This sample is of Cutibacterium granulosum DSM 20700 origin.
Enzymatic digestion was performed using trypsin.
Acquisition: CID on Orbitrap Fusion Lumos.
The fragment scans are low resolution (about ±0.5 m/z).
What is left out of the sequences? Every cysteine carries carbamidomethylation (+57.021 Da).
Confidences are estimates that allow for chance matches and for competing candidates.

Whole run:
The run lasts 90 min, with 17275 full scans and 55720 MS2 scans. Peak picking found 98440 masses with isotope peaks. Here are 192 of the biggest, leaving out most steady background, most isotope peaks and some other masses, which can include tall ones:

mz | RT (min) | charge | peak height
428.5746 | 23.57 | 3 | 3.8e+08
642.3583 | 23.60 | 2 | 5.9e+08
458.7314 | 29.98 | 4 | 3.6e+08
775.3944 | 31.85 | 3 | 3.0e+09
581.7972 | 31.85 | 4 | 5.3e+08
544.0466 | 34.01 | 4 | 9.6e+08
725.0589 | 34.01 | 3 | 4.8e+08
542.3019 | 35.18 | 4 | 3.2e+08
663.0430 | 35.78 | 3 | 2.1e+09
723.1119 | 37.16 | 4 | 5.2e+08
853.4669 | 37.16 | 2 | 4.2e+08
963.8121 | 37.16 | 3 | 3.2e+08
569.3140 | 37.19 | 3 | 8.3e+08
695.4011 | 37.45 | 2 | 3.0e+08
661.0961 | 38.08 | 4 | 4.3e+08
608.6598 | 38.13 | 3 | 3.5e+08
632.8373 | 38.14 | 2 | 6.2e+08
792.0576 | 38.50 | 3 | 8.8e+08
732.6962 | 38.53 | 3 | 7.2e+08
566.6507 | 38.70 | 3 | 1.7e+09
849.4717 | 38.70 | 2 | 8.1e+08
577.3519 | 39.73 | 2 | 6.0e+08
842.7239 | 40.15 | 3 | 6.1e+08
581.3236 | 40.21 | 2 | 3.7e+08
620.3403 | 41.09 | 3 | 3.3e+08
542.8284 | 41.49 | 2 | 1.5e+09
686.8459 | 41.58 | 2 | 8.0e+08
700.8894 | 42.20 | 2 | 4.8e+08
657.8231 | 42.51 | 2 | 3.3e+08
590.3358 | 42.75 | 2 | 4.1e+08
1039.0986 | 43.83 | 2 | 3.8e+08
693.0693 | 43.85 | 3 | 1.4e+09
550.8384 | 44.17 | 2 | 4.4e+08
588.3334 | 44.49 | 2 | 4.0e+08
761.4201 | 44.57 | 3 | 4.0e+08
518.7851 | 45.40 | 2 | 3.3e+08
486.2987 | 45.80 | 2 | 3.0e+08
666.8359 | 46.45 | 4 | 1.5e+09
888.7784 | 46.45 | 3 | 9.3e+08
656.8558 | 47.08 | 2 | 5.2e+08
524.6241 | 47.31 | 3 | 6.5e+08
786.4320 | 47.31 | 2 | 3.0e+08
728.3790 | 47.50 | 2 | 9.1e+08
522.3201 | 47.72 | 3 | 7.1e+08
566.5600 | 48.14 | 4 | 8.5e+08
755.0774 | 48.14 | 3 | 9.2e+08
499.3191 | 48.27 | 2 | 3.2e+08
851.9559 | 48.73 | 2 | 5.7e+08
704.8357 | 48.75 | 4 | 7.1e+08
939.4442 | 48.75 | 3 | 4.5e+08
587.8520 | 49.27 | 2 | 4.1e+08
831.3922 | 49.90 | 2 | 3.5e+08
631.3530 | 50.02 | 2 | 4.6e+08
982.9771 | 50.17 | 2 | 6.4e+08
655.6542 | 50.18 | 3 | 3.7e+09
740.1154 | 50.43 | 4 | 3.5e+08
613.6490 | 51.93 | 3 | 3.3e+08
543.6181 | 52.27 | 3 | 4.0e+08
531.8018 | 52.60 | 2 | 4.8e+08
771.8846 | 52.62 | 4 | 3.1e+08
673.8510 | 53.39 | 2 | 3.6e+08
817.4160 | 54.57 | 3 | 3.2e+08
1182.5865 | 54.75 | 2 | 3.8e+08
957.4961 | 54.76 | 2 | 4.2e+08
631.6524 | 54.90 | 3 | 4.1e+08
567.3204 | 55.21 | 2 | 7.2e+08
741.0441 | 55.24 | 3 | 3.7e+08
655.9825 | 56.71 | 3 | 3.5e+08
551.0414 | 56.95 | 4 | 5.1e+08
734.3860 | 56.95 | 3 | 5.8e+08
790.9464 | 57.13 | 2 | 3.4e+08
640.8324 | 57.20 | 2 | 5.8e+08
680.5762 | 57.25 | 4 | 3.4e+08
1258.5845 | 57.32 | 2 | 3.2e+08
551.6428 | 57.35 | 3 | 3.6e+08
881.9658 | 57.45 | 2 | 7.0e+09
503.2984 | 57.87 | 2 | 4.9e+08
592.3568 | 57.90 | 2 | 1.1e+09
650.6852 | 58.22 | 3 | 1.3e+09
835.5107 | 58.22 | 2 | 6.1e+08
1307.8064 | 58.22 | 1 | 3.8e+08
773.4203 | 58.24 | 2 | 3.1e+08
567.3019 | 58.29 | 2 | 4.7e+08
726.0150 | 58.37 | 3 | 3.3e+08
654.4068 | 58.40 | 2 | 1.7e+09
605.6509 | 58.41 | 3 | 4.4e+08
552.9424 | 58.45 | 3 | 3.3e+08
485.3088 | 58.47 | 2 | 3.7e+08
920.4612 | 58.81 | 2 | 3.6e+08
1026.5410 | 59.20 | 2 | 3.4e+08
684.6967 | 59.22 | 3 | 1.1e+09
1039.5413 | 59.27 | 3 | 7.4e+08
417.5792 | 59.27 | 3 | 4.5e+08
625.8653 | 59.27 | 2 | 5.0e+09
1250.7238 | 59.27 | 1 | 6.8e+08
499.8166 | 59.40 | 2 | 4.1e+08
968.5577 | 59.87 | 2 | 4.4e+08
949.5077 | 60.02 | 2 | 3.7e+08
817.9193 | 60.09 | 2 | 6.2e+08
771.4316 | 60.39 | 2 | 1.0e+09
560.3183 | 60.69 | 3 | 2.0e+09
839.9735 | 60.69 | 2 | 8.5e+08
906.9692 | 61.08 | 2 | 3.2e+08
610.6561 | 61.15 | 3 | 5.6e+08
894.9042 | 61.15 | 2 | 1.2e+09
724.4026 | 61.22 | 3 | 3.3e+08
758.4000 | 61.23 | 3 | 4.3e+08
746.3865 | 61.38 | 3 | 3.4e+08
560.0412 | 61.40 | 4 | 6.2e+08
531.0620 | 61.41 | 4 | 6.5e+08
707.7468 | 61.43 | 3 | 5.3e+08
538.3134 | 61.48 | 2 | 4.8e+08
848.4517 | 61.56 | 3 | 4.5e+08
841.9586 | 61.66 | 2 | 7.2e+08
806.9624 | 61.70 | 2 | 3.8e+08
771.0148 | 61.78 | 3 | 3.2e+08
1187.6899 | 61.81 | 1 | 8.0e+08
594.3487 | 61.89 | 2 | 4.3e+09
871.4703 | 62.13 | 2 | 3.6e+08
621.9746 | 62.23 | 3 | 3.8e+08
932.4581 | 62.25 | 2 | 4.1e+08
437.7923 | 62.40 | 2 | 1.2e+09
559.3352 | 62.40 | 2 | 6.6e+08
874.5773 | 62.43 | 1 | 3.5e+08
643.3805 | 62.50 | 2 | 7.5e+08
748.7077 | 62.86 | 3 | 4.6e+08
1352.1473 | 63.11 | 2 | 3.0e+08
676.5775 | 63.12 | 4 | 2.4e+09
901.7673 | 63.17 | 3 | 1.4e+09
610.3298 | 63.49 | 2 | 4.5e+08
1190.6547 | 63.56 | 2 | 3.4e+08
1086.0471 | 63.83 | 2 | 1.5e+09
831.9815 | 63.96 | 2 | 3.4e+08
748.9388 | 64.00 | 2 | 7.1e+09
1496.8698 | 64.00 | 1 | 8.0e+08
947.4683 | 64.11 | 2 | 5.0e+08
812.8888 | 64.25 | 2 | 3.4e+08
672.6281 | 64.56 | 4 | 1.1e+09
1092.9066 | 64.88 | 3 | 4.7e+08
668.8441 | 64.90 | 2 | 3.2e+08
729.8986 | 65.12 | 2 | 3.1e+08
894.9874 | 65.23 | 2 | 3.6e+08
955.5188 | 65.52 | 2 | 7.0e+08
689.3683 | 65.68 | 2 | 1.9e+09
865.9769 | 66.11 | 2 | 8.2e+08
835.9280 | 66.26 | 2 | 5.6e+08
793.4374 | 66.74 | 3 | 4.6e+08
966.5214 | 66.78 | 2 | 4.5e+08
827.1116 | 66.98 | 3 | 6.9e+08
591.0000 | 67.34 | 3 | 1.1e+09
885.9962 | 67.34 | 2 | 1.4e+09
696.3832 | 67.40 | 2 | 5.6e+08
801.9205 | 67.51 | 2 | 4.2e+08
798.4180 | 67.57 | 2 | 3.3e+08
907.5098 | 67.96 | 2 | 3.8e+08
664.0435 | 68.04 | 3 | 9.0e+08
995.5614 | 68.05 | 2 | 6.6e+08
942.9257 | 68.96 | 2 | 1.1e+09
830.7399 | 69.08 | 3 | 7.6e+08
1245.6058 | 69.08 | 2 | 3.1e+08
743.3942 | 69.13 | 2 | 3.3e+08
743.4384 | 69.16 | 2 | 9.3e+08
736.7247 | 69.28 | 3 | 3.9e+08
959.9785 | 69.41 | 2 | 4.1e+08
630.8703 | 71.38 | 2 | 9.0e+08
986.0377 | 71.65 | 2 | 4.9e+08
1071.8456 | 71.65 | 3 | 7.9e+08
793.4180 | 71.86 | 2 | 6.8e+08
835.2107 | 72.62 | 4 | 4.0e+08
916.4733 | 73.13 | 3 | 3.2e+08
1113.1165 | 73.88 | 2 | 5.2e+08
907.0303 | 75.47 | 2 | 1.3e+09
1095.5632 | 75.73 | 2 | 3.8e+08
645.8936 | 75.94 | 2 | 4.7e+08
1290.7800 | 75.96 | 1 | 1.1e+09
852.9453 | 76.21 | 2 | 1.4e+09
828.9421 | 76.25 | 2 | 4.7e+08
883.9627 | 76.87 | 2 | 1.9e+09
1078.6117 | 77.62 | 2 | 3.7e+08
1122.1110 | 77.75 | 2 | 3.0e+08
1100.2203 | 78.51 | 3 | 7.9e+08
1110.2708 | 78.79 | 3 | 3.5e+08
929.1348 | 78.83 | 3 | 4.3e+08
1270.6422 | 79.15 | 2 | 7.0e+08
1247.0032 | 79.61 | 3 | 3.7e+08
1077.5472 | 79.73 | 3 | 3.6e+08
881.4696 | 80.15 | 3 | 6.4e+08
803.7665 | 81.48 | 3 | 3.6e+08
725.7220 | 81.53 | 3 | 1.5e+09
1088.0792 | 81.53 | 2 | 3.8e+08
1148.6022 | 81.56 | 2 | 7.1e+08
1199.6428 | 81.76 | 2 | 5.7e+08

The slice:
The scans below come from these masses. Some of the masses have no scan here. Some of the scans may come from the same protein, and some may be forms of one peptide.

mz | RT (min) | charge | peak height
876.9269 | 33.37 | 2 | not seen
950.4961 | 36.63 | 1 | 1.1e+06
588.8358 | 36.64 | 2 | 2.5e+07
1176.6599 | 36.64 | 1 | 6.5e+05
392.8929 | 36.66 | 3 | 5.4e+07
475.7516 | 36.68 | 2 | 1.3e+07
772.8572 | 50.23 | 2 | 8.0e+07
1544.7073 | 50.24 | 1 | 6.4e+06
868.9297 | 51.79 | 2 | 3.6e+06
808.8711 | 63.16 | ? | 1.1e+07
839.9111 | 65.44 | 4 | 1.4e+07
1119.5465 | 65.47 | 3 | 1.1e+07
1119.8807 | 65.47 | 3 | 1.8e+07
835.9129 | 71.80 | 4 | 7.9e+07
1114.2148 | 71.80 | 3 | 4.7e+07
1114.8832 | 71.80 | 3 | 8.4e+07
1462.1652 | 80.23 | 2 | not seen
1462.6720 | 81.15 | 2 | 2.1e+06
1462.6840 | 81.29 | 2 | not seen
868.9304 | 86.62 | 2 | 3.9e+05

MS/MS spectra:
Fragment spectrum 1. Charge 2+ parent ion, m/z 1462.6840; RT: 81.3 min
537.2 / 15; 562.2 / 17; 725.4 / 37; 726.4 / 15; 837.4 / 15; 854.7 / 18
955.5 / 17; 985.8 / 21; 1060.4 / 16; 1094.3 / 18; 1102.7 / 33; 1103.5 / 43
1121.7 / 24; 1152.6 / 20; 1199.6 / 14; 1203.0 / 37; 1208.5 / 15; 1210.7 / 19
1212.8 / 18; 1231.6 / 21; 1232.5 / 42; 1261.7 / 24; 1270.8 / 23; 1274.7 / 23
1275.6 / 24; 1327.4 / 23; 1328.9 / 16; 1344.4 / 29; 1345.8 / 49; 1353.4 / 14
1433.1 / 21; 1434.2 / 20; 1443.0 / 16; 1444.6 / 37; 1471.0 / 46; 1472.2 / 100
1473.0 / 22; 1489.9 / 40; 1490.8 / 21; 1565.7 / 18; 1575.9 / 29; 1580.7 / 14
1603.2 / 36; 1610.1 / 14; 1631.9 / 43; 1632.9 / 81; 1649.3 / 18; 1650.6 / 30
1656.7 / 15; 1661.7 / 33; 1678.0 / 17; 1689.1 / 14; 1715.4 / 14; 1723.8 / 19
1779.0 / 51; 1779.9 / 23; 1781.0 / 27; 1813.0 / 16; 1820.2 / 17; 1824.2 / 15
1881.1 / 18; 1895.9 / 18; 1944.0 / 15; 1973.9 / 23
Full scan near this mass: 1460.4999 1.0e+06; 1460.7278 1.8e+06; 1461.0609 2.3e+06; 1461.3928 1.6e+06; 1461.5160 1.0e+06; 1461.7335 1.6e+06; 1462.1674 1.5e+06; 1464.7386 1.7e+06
Top hit: DGVITVDESQTFGTELEFTEGMQFDK selected as M+1
Conf.: 0.65
Runners-up: DGVITVDESQ[Deamidated]TFGTELEFTEGMQFDK (0.15); DGVITVDESQTFGTELEFTEGMQ[Deamidated]FDK (0.10)
A deamidated peptide is hard to tell from a heavier isotope of the unmodified one.
From: Chaperonin GroEL (groEL, A0A9X5R4R2)
Annotated peaks for the leading candidate:
725.4 y6
955.5 y8
1102.7 y9
1231.6 y10
1631.9 y14
1779.0 y15
837.4 y7-17
1210.7 y21-18(2+)
1274.7 b12-18
1275.6 b12-17
726.4 y6 isotope
1779.9 y15 isotope

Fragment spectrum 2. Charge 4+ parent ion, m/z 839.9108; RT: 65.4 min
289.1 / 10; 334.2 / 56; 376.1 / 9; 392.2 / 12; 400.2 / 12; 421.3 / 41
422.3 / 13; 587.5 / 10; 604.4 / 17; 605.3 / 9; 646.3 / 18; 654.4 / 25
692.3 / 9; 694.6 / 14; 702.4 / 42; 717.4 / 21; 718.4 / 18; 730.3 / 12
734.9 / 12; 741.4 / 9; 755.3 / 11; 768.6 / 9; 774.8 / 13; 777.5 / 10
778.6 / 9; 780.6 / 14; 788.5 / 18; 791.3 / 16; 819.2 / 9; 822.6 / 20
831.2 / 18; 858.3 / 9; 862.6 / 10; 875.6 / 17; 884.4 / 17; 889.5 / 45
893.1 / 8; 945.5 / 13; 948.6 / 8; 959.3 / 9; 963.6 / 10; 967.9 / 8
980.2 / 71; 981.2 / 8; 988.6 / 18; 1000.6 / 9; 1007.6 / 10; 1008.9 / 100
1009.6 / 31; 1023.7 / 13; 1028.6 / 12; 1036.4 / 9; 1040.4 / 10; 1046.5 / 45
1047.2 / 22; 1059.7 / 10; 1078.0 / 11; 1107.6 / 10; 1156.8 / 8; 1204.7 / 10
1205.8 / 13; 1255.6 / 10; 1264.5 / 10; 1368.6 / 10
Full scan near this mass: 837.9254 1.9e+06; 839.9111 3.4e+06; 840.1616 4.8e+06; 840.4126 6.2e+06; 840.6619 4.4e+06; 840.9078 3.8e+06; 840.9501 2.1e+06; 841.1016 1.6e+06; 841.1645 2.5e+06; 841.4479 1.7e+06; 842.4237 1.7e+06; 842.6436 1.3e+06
Top hit: GYLSPYM[Oxidation]VTDQDRMEAVIEDPYILIHSGK
Conf.: 0.75
Runners-up: GYLSPYMVTDQDRM[Oxidation]EAVIEDPYILIHSGK (0.10)
Localization is not certain.
From: Chaperonin GroEL (groEL, A0A9X5R4R2)
Annotated peaks for the leading candidate:
654.4 y6
1107.6 y19(2+)
1008.9 y26(3+)
1046.5 y27(3+)
334.2 b3
421.3 b4
1028.6 b9
1009.6 y9-18
1368.6 b12-18
893.1 b15-18(2+) or y23(3+)
422.3 b4 isotope

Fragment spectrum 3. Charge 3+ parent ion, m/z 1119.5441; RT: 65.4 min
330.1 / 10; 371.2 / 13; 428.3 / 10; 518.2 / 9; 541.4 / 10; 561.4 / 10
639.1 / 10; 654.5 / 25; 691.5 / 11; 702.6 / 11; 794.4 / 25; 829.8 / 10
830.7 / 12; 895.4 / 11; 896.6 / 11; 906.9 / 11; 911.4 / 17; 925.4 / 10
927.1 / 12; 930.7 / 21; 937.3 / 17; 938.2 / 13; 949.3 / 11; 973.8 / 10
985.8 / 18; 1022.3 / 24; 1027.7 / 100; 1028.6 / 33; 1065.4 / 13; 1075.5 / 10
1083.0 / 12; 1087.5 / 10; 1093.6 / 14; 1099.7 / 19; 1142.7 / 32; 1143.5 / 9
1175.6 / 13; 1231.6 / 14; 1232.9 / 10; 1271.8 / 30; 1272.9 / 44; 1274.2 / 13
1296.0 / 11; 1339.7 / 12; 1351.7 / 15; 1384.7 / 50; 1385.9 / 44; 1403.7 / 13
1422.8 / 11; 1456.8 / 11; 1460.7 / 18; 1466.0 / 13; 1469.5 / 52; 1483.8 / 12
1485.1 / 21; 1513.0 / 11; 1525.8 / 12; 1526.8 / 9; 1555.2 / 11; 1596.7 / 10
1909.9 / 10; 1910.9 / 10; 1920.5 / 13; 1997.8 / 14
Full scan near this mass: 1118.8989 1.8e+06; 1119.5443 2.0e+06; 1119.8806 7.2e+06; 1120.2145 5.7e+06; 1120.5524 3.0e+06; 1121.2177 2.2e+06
Top hit: GYLSPYM[Oxidation]VTDQDRMEAVIEDPYILIHSGK
Conf.: 0.50
Runners-up: GYLSPYMVTDQDRM[Oxidation]EAVIEDPYILIHSGK (0.45)
Localization is not certain.
From: Chaperonin GroEL (groEL, A0A9X5R4R2)
Annotated peaks for the leading candidate:
428.3 y4
541.4 y5
654.5 y6
930.7 y8
1027.7 y9
1142.7 y10
1271.8 y11
1384.7 y12
1483.8 y13
1296.0 b22(2+)
1525.8 b13-17
1385.9 y12 isotope
1526.8 b13-17 isotope

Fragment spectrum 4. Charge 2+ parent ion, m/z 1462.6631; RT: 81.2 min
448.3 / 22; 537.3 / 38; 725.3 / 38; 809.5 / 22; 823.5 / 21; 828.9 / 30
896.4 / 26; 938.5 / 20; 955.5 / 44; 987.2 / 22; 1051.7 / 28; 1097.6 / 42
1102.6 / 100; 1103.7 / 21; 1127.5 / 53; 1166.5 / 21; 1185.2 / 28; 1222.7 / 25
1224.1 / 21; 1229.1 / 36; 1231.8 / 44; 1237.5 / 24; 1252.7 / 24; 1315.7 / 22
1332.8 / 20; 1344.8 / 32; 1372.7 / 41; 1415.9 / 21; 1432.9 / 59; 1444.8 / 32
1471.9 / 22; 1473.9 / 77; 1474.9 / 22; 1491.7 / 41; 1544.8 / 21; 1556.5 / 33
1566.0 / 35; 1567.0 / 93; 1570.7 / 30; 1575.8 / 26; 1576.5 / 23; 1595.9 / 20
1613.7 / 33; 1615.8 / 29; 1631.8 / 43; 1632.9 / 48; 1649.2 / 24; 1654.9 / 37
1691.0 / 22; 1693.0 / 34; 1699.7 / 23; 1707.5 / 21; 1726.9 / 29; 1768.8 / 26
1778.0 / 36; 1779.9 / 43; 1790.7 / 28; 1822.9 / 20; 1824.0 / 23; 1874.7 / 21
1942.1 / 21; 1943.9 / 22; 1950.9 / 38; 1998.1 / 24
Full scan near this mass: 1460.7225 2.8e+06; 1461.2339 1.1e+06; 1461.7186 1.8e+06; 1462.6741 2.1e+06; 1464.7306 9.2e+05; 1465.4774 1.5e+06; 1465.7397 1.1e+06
Top hit: DGVITVDESQTFGTELEFTEGMQFDK selected as M+1
Conf.: 0.85
Runners-up: none of these (0.15)
From: Chaperonin GroEL (groEL, A0A9X5R4R2)
Annotated peaks:
537.3 y4
725.3 y6
955.5 y8
1102.6 y9
1231.8 y10
1344.8 y11
1473.9 y12
1631.8 y14
1693.0 b16
938.5 y8-17
1127.5 b11-18
1332.8 b13-17
1950.9 b18-18
1103.7 y9 isotope
1474.9 y12 isotope
1632.9 y14 isotope

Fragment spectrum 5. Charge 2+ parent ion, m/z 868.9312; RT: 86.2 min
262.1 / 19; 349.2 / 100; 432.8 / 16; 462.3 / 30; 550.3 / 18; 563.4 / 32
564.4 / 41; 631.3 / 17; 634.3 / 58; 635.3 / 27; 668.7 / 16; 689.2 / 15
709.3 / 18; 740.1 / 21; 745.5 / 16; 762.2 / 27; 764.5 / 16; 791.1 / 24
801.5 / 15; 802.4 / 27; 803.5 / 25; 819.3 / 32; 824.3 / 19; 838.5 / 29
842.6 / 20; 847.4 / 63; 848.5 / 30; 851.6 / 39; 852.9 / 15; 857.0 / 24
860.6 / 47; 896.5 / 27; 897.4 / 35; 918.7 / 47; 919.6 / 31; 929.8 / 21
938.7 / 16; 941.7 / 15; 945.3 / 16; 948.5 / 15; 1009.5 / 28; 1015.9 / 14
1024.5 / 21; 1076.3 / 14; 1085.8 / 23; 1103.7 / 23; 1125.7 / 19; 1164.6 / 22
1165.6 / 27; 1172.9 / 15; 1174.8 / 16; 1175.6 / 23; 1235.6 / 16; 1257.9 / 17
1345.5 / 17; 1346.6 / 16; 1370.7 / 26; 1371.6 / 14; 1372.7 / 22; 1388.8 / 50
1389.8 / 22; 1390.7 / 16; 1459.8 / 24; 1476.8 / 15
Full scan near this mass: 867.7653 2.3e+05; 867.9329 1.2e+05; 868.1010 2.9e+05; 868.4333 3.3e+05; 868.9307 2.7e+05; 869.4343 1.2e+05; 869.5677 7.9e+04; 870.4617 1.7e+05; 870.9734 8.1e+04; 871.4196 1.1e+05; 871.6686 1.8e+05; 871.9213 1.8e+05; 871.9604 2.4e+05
Top hit: AVETTADMANVATISSR
Conf.: 0.99
From: Chaperonin GroEL (groEL, A0A9X5R4R2)
Annotated peaks:
262.1 y2
349.2 y3
462.3 y4
563.4 y5
634.3 y6
847.4 y8
918.7 y9
1164.6 y11
1235.6 y12
819.3 b8
1103.7 b11
1388.8 b14
1370.7 b14-18
635.3 y6 isotope
848.5 y8 isotope
919.6 y9 isotope
1371.6 b14-18 isotope
1389.8 b14 isotope

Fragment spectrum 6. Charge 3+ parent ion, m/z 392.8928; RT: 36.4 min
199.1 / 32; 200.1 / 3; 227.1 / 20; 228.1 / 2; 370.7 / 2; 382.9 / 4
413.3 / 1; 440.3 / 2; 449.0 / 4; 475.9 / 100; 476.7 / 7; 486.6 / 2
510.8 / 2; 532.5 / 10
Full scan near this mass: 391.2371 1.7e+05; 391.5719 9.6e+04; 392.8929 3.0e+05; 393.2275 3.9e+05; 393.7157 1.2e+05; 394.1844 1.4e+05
Top hit: LIADAFDKVGK
Conf.: 0.90
From: Chaperonin GroEL (groEL, A0A9X5R4R2)
Annotated peaks:
382.9 y7(2+)
440.3 y8(2+)
475.9 y9(2+)
532.5 y10(2+)
227.1 b2
199.1 a2

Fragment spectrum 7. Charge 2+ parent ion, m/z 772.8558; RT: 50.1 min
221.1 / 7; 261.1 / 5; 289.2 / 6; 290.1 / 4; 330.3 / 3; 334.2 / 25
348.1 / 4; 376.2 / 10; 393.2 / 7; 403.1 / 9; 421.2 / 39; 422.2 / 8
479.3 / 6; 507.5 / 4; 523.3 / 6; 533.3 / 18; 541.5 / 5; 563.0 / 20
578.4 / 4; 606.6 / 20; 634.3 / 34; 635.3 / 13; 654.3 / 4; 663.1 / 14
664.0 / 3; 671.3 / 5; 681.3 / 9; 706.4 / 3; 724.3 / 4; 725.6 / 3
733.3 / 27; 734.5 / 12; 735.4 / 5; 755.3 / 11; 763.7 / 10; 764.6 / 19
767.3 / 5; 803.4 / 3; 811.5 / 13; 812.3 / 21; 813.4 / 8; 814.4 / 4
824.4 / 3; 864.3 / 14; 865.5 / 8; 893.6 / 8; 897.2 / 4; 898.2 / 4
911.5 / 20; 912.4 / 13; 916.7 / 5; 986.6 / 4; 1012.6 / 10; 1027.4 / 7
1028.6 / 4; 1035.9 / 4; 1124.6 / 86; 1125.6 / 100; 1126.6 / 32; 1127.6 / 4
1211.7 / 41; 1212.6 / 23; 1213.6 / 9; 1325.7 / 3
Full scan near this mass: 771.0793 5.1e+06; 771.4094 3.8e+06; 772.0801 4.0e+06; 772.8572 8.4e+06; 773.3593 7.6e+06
Top hit: GYLSPYMVTDQDR
Conf.: 0.99
From: Chaperonin GroEL (groEL, A0A9X5R4R2)
Annotated peaks:
533.3 y4
634.3 y5
733.3 y6
864.3 y7
1027.4 y8
1124.6 y9
563.0 y9(2+)
1211.7 y10
606.6 y10(2+)
663.1 y11(2+)
221.1 b2
334.2 b3
421.2 b4
681.3 b6
812.3 b7
911.5 b8
1012.6 b9
403.1 b4-18
393.2 a4
763.7 precursor-18(2+)
422.2 b4 isotope
635.3 y5 isotope
734.5 y6 isotope
813.4 b7 isotope
865.5 y7 isotope
912.4 b8 isotope
1212.6 y10 isotope

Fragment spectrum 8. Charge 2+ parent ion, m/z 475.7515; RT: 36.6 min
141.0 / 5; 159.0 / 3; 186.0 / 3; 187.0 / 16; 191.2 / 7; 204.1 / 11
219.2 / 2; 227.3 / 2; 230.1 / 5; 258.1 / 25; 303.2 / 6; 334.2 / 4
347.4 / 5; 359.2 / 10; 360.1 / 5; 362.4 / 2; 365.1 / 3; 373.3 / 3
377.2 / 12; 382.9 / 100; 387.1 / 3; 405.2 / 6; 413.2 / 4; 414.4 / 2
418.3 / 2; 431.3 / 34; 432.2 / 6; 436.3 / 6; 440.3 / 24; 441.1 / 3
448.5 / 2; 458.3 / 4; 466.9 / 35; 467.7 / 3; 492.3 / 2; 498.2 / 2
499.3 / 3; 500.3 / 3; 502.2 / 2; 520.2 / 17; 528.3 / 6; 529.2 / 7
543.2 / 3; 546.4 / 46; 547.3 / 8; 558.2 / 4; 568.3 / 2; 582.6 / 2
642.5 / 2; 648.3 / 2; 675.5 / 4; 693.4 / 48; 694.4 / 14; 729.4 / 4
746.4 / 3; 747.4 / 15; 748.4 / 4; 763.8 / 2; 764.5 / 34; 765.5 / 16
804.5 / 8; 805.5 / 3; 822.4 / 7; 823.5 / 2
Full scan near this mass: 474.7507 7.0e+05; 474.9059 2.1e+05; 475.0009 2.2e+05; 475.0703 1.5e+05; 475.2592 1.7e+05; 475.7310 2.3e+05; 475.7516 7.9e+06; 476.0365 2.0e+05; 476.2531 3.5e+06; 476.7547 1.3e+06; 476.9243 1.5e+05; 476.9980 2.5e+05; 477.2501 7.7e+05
Top hit: ADAFDKVGK
Conf.: 0.99
From: Chaperonin GroEL (groEL, A0A9X5R4R2)
Annotated peaks:
204.1 y2
303.2 y3
431.3 y4
546.4 y5
693.4 y6
764.5 y7
382.9 y7(2+)
440.3 y8(2+)
187.0 b2
258.1 b3
405.2 b4
520.2 b5
648.3 b6
747.4 b7
804.5 b8
528.3 y5-18
675.5 y6-18
746.4 y7-18
502.2 b5-18
729.4 b7-18
230.1 a3
377.2 a4
466.9 precursor-18(2+)
432.2 y4 isotope
547.3 y5 isotope
694.4 y6 isotope
748.4 b7 isotope
765.5 y7 isotope
805.5 b8 isotope

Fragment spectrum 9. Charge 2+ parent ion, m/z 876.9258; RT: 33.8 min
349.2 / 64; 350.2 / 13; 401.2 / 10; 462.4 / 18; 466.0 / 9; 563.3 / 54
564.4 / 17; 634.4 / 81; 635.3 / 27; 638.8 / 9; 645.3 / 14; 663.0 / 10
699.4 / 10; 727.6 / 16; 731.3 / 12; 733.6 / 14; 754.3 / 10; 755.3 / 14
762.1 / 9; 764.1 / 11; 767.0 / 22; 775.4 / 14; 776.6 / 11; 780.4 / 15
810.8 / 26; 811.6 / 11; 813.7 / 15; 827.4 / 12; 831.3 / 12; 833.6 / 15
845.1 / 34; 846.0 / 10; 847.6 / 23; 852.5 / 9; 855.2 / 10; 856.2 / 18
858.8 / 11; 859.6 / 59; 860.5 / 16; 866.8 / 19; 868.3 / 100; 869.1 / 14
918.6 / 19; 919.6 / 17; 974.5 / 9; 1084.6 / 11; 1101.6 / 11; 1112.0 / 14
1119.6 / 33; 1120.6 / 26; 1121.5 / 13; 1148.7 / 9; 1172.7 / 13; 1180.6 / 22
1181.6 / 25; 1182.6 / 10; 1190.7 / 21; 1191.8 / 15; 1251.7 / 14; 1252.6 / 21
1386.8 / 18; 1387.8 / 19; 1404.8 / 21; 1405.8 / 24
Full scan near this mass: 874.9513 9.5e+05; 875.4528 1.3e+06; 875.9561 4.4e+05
Against scan 5, this peptide measures about 15.99 Da heavier. Shared peaks include scan 5's y3, y4, y5, y6, y8 and y9. Shifted by that mass: scan 5's b11 to 1119.6, b14 to 1404.8, y11 to 1180.6, y12 to 1251.7.
Top hit: AVETTADM[Oxidation]ANVATISSR
Conf.: 0.99
From: Chaperonin GroEL (groEL, A0A9X5R4R2)
Annotated peaks:
349.2 y3
462.4 y4
563.3 y5
634.4 y6
733.6 y7
847.6 y8
918.6 y9
1180.6 y11
1251.7 y12
727.6 y14(2+)
401.2 b4
1119.6 b11
1190.7 b12
1404.8 b14
1101.6 b11-18
1172.7 b12-18
1386.8 b14-18
1387.8 b14-17
868.3 precursor-18(2+)
350.2 y3 isotope
564.4 y5 isotope
635.3 y6 isotope
1120.6 b11 isotope
1191.8 b12 isotope

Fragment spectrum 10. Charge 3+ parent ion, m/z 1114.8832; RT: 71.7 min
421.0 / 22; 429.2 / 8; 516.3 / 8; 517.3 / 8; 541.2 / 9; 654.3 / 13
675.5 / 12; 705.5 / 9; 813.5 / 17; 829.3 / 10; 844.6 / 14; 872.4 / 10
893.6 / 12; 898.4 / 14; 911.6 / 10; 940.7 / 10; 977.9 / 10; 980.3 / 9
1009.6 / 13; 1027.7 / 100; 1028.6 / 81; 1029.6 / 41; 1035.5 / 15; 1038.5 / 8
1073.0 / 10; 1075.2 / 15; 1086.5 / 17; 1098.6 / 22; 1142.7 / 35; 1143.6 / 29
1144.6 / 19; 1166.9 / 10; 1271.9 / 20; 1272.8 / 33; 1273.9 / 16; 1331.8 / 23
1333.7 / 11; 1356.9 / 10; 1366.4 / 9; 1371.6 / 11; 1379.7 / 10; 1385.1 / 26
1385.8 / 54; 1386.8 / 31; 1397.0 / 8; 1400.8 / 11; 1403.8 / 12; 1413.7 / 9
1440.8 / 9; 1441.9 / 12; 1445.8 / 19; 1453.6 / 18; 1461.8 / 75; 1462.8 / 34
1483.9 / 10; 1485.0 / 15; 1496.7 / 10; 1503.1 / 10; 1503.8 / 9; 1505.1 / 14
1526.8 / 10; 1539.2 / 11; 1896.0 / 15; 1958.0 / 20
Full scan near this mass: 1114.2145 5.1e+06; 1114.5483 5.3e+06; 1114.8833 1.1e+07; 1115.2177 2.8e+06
Top hit: GYLSPYMVTDQDRMEAVIEDPYILIHSGK selected as M+2
Conf.: 0.90
From: Chaperonin GroEL (groEL, A0A9X5R4R2)
Annotated peaks:
541.2 y5
654.3 y6
1027.7 y9
1142.7 y10
1271.9 y11
1483.9 y13
911.6 b8
1526.8 b13
829.3 b14(2+)
1400.8 b24(2+)
1009.6 y9-18
893.6 b8-18
1028.6 y9 isotope
1143.6 y10 isotope

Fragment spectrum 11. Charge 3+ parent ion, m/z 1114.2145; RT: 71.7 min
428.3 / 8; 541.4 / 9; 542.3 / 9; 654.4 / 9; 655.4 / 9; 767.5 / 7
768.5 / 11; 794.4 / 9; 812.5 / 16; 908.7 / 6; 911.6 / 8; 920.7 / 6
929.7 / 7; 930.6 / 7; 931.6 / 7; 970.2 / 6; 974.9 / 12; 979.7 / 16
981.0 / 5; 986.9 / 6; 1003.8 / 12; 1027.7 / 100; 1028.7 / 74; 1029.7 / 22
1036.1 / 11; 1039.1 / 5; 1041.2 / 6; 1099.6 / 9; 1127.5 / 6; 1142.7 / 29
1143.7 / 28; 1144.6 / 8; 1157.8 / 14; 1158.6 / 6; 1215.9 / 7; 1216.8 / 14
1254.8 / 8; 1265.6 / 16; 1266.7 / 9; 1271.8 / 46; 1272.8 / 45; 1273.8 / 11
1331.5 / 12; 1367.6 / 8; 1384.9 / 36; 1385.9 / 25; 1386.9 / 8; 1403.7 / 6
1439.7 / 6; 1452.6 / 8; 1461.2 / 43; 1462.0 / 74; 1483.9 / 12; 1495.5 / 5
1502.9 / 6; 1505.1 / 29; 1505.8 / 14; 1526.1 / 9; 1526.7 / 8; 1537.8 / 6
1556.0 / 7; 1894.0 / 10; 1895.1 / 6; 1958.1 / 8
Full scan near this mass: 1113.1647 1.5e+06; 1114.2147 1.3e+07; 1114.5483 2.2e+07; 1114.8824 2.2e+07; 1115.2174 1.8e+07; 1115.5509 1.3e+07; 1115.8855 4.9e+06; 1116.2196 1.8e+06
Top hit: GYLSPYMVTDQDRMEAVIEDPYILIHSGK
Conf.: 0.99
From: Chaperonin GroEL (groEL, A0A9X5R4R2)
Annotated peaks:
428.3 y4
541.4 y5
654.4 y6
767.5 y7
930.6 y8
1027.7 y9
1142.7 y10
1271.8 y11
1384.9 y12
1483.9 y13
1215.9 y21(2+)
1265.6 y22(2+)
812.5 b7
911.6 b8
1127.5 b10
1526.7 b13
929.7 b16(2+)
1157.8 b20(2+)
1526.1 b26(2+)
1254.8 y11-17
1495.5 y26-18(2+)
794.4 b7-18
920.7 b16-18(2+)
970.2 b17-18(2+)
1028.7 y9 isotope
1272.8 y11 isotope
1385.9 y12 isotope

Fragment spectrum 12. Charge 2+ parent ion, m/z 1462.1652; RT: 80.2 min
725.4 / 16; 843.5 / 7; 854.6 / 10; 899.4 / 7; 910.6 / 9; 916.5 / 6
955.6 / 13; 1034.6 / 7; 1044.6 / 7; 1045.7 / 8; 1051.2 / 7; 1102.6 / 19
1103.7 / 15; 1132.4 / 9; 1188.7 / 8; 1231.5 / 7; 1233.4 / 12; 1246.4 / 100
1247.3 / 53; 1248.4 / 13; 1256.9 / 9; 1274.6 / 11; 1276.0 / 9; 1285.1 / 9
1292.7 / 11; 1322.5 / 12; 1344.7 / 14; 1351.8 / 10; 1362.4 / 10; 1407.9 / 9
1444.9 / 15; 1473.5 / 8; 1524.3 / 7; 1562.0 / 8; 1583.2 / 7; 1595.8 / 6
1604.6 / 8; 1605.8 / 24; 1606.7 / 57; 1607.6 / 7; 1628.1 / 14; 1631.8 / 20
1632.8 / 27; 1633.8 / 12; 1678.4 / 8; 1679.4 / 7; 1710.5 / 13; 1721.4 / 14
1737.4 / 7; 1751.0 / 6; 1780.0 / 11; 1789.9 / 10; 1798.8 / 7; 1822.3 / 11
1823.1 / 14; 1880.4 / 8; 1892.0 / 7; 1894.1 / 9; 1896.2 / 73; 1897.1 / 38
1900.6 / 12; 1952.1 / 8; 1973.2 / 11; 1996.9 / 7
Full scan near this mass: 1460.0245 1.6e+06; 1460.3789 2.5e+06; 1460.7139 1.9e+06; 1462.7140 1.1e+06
Top hit: DGVITVDESQTFGTELEFTEGMQFDK
Conf.: 0.90
From: Chaperonin GroEL (groEL, A0A9X5R4R2)
Annotated peaks:
725.4 y6
854.6 y7
955.6 y8
1102.6 y9
1231.5 y10
1344.7 y11
1631.8 y14
916.5 b9
1044.6 b10
1292.7 b12
899.4 b9-17
1274.6 b12-18
1952.1 b18-17
1103.7 y9 isotope

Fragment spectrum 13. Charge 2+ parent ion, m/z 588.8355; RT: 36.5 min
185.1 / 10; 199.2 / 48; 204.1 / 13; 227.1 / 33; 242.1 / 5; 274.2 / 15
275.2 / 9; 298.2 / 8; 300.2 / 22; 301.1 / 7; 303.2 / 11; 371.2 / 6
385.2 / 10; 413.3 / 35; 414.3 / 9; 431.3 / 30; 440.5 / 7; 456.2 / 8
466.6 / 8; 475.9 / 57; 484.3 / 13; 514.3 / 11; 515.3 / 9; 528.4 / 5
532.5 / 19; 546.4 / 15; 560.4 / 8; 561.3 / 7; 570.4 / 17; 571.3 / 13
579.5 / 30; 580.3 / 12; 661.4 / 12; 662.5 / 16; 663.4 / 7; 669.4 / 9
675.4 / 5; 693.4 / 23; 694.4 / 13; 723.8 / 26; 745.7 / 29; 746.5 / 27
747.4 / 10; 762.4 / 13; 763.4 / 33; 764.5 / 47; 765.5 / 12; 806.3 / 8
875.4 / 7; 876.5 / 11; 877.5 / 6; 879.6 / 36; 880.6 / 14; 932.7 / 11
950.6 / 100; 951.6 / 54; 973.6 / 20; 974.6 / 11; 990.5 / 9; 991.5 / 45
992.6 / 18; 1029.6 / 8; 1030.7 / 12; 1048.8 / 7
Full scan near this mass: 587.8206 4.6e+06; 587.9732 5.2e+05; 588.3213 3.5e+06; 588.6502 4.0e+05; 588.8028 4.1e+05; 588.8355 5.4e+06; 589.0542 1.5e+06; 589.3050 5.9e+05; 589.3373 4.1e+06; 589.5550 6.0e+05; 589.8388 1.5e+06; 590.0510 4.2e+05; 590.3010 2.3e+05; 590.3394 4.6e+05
The same neutral mass as scan 6, at another charge and at about the same time. Recurring here: scan 6's b2, y8(2+), y9(2+) and y10(2+).
Top hit: LIADAFDKVGK
Conf.: 0.99
From: Chaperonin GroEL (groEL, A0A9X5R4R2)
Annotated peaks:
204.1 y2
303.2 y3
431.3 y4
546.4 y5
693.4 y6
764.5 y7
879.6 y8
440.5 y8(2+)
950.6 y9
475.9 y9(2+)
532.5 y10(2+)
227.1 b2
298.2 b3
413.3 b4
484.3 b5
973.6 b9
1030.7 b10
528.4 y5-18
675.4 y6-18
199.2 a2
579.5 precursor-18(2+)
694.4 y6 isotope
765.5 y7 isotope
880.6 y8 isotope
951.6 y9 isotope
974.6 b9 isotope

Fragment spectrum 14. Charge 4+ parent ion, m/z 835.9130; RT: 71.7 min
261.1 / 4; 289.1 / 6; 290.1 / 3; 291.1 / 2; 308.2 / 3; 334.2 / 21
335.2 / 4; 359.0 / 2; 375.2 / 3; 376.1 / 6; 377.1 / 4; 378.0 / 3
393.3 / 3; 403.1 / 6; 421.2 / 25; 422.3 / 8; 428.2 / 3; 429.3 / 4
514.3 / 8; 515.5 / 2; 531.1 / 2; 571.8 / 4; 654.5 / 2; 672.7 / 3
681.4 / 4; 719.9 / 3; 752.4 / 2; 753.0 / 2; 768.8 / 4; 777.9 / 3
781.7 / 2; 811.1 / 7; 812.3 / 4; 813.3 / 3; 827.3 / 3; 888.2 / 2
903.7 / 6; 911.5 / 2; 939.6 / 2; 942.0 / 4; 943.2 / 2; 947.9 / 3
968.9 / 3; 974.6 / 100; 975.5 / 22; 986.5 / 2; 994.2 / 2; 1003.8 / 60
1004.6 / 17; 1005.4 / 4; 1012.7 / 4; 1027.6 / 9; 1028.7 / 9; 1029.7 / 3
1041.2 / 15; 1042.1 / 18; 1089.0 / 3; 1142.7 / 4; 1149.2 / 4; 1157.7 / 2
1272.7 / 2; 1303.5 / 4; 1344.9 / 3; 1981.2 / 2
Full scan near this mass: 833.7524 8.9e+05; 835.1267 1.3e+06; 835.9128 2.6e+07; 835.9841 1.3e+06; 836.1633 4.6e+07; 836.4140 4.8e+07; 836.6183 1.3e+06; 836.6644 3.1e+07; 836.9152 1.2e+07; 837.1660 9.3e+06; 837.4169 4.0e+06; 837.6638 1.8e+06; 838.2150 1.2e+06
Same neutral mass as scan 11, at another charge and at about the same time. Recurring here: scan 11's b8, b20(2+), y4, y6, y9 and y10.
Top hit: GYLSPYMVTDQDRMEAVIEDPYILIHSGK
Conf.: 0.99
From: Chaperonin GroEL (groEL, A0A9X5R4R2)
Annotated peaks:
428.2 y4
654.5 y6
1027.6 y9
514.3 y9(2+)
1142.7 y10
571.8 y10(2+)
777.9 y14(2+)
942.0 y24(3+)
1041.2 y27(3+)
334.2 b3
421.2 b4
681.4 b6
911.5 b8
1012.7 b9
1157.7 b20(2+)
403.1 b4-18
393.3 a4
422.3 b4 isotope

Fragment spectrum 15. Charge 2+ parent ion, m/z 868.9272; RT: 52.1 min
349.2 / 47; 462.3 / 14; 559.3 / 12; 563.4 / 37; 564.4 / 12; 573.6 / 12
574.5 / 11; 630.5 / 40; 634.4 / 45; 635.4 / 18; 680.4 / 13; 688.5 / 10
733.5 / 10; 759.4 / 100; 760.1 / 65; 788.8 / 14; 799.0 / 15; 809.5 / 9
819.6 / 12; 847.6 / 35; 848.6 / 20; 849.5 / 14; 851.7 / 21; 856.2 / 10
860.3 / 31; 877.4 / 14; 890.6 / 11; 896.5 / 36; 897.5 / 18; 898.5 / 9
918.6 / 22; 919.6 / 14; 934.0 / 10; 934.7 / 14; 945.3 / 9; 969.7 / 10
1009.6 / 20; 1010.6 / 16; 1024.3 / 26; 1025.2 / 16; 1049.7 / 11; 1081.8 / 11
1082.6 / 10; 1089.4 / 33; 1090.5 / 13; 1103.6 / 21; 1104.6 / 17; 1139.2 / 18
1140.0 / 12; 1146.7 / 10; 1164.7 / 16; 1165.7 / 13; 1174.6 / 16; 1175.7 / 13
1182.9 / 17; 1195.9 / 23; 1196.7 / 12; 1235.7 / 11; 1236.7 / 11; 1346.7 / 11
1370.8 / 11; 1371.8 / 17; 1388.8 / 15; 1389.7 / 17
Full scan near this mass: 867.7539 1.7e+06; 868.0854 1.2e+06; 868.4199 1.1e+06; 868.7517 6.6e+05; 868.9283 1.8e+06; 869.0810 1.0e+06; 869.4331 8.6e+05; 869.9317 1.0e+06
Same precursor as scan 5, but 34 min earlier. Shared peaks include scan 5's y3, y4, y5, y6, y8, y9, y11 and y12.
Top hit: AVETTADMANVATISSR
Conf.: 0.99
From: Chaperonin GroEL (groEL, A0A9X5R4R2)
Annotated peaks:
349.2 y3
462.3 y4
563.4 y5
634.4 y6
733.5 y7
847.6 y8
918.6 y9
1049.7 y10
1164.7 y11
1235.7 y12
688.5 b7
890.6 b9
1103.6 b11
1174.6 b12
1388.8 b14
1370.8 b14-18
1371.8 b14-17
860.3 precursor-18(2+)
564.4 y5 isotope
635.4 y6 isotope
848.6 y8 isotope
919.6 y9 isotope
1104.6 b11 isotope
1165.7 y11 isotope
1175.7 b12 isotope

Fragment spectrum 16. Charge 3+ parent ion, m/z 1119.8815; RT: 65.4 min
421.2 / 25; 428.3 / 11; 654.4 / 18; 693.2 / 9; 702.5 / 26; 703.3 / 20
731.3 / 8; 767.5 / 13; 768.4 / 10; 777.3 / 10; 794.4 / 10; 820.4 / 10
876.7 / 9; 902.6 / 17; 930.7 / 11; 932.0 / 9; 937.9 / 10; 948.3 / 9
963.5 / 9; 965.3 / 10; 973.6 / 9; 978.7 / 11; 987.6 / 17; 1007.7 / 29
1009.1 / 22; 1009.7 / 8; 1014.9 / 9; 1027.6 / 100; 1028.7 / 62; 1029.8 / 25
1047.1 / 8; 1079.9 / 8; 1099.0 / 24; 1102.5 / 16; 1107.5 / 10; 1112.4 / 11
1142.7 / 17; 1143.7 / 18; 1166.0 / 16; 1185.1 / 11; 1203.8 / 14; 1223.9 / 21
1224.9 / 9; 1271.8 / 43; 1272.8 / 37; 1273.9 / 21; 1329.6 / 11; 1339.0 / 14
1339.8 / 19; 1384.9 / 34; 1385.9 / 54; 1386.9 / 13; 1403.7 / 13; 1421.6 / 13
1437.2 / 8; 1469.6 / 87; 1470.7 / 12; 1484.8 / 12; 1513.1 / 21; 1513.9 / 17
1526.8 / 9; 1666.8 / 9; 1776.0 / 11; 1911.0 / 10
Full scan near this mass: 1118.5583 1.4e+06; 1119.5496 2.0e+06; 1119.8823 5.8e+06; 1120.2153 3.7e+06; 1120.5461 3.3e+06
Relative to scan 14, the neutral mass is about 17.00 Da heavier. The peaks in common include scan 14's b4, y4, y6, y9 and y10. Moved by the same mass, divided by the ion's charge: scan 14's b20(2+) to 1166.0.
Top hit: GYLSPYMVTDQDR[Deamidated]M[Oxidation]EAVIEDPYILIHSGK
Conf.: 0.60
Runners-up: GYLSPYM[Oxidation]VTDQ[Deamidated]DRMEAVIEDPYILIHSGK (0.15); GYLSPYM[Oxidation]VTDQDRMEAVIEDPYILIHSGK selected as M+1 (0.05); none of these (0.20)
From: Chaperonin GroEL (groEL, A0A9X5R4R2), if the peptide is right
Annotated peaks for the leading candidate:
428.3 y4
654.4 y6
767.5 y7
930.7 y8
1027.6 y9
1142.7 y10
1271.8 y11
1384.9 y12
693.2 y12(2+)
1469.6 y25(2+)
1513.1 y26(2+)
1009.1 y26(3+)
421.2 b4
902.6 b15(2+)
937.9 b16(2+)
987.6 b17(2+)
1166.0 b20(2+)
1009.7 y9-18
794.4 b7-18
978.7 b17-18(2+)
1028.7 y9 isotope
1272.8 y11 isotope

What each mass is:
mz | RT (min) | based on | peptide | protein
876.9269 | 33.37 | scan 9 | AVETTADM[Oxidation]ANVATISSR | groEL
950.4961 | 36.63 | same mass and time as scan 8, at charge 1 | ADAFDKVGK | groEL
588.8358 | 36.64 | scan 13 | LIADAFDKVGK | groEL
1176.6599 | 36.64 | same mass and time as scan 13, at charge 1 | LIADAFDKVGK | groEL
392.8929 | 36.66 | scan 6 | LIADAFDKVGK | groEL
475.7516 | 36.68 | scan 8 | ADAFDKVGK | groEL
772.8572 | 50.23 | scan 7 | GYLSPYMVTDQDR | groEL
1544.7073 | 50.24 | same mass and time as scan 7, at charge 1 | GYLSPYMVTDQDR | groEL
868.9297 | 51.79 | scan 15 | AVETTADMANVATISSR | groEL
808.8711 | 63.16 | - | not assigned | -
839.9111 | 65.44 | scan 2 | GYLSPYM[Oxidation]VTDQDRMEAVIEDPYILIHSGK (site uncertain) | groEL
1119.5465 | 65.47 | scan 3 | GYLSPYM[Oxidation]VTDQDRMEAVIEDPYILIHSGK (site uncertain) | groEL
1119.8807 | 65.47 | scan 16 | GYLSPYMVTDQDR[Deamidated]M[Oxidation]EAVIEDPYILIHSGK (uncertain) | groEL, if the peptide is right
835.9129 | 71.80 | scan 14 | GYLSPYMVTDQDRMEAVIEDPYILIHSGK | groEL
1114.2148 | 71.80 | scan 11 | GYLSPYMVTDQDRMEAVIEDPYILIHSGK | groEL
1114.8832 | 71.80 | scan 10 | GYLSPYMVTDQDRMEAVIEDPYILIHSGK selected as M+2 | groEL
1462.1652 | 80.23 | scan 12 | DGVITVDESQTFGTELEFTEGMQFDK | groEL
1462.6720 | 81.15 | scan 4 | DGVITVDESQTFGTELEFTEGMQFDK selected as M+1 | groEL
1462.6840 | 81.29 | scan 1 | DGVITVDESQTFGTELEFTEGMQFDK selected as M+1 (uncertain) | groEL
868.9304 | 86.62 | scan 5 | AVETTADMANVATISSR | groEL

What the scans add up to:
- Scans 1, 2, 3, 4, 5, 6, 7, 8, 9, 10, 11, 12, 13, 14 and 15: 6 peptides of Chaperonin GroEL (groEL, A0A9X5R4R2). These scans cover residues 137-153 and 160-225 of its 531 residues. Scan 16 may belong here too.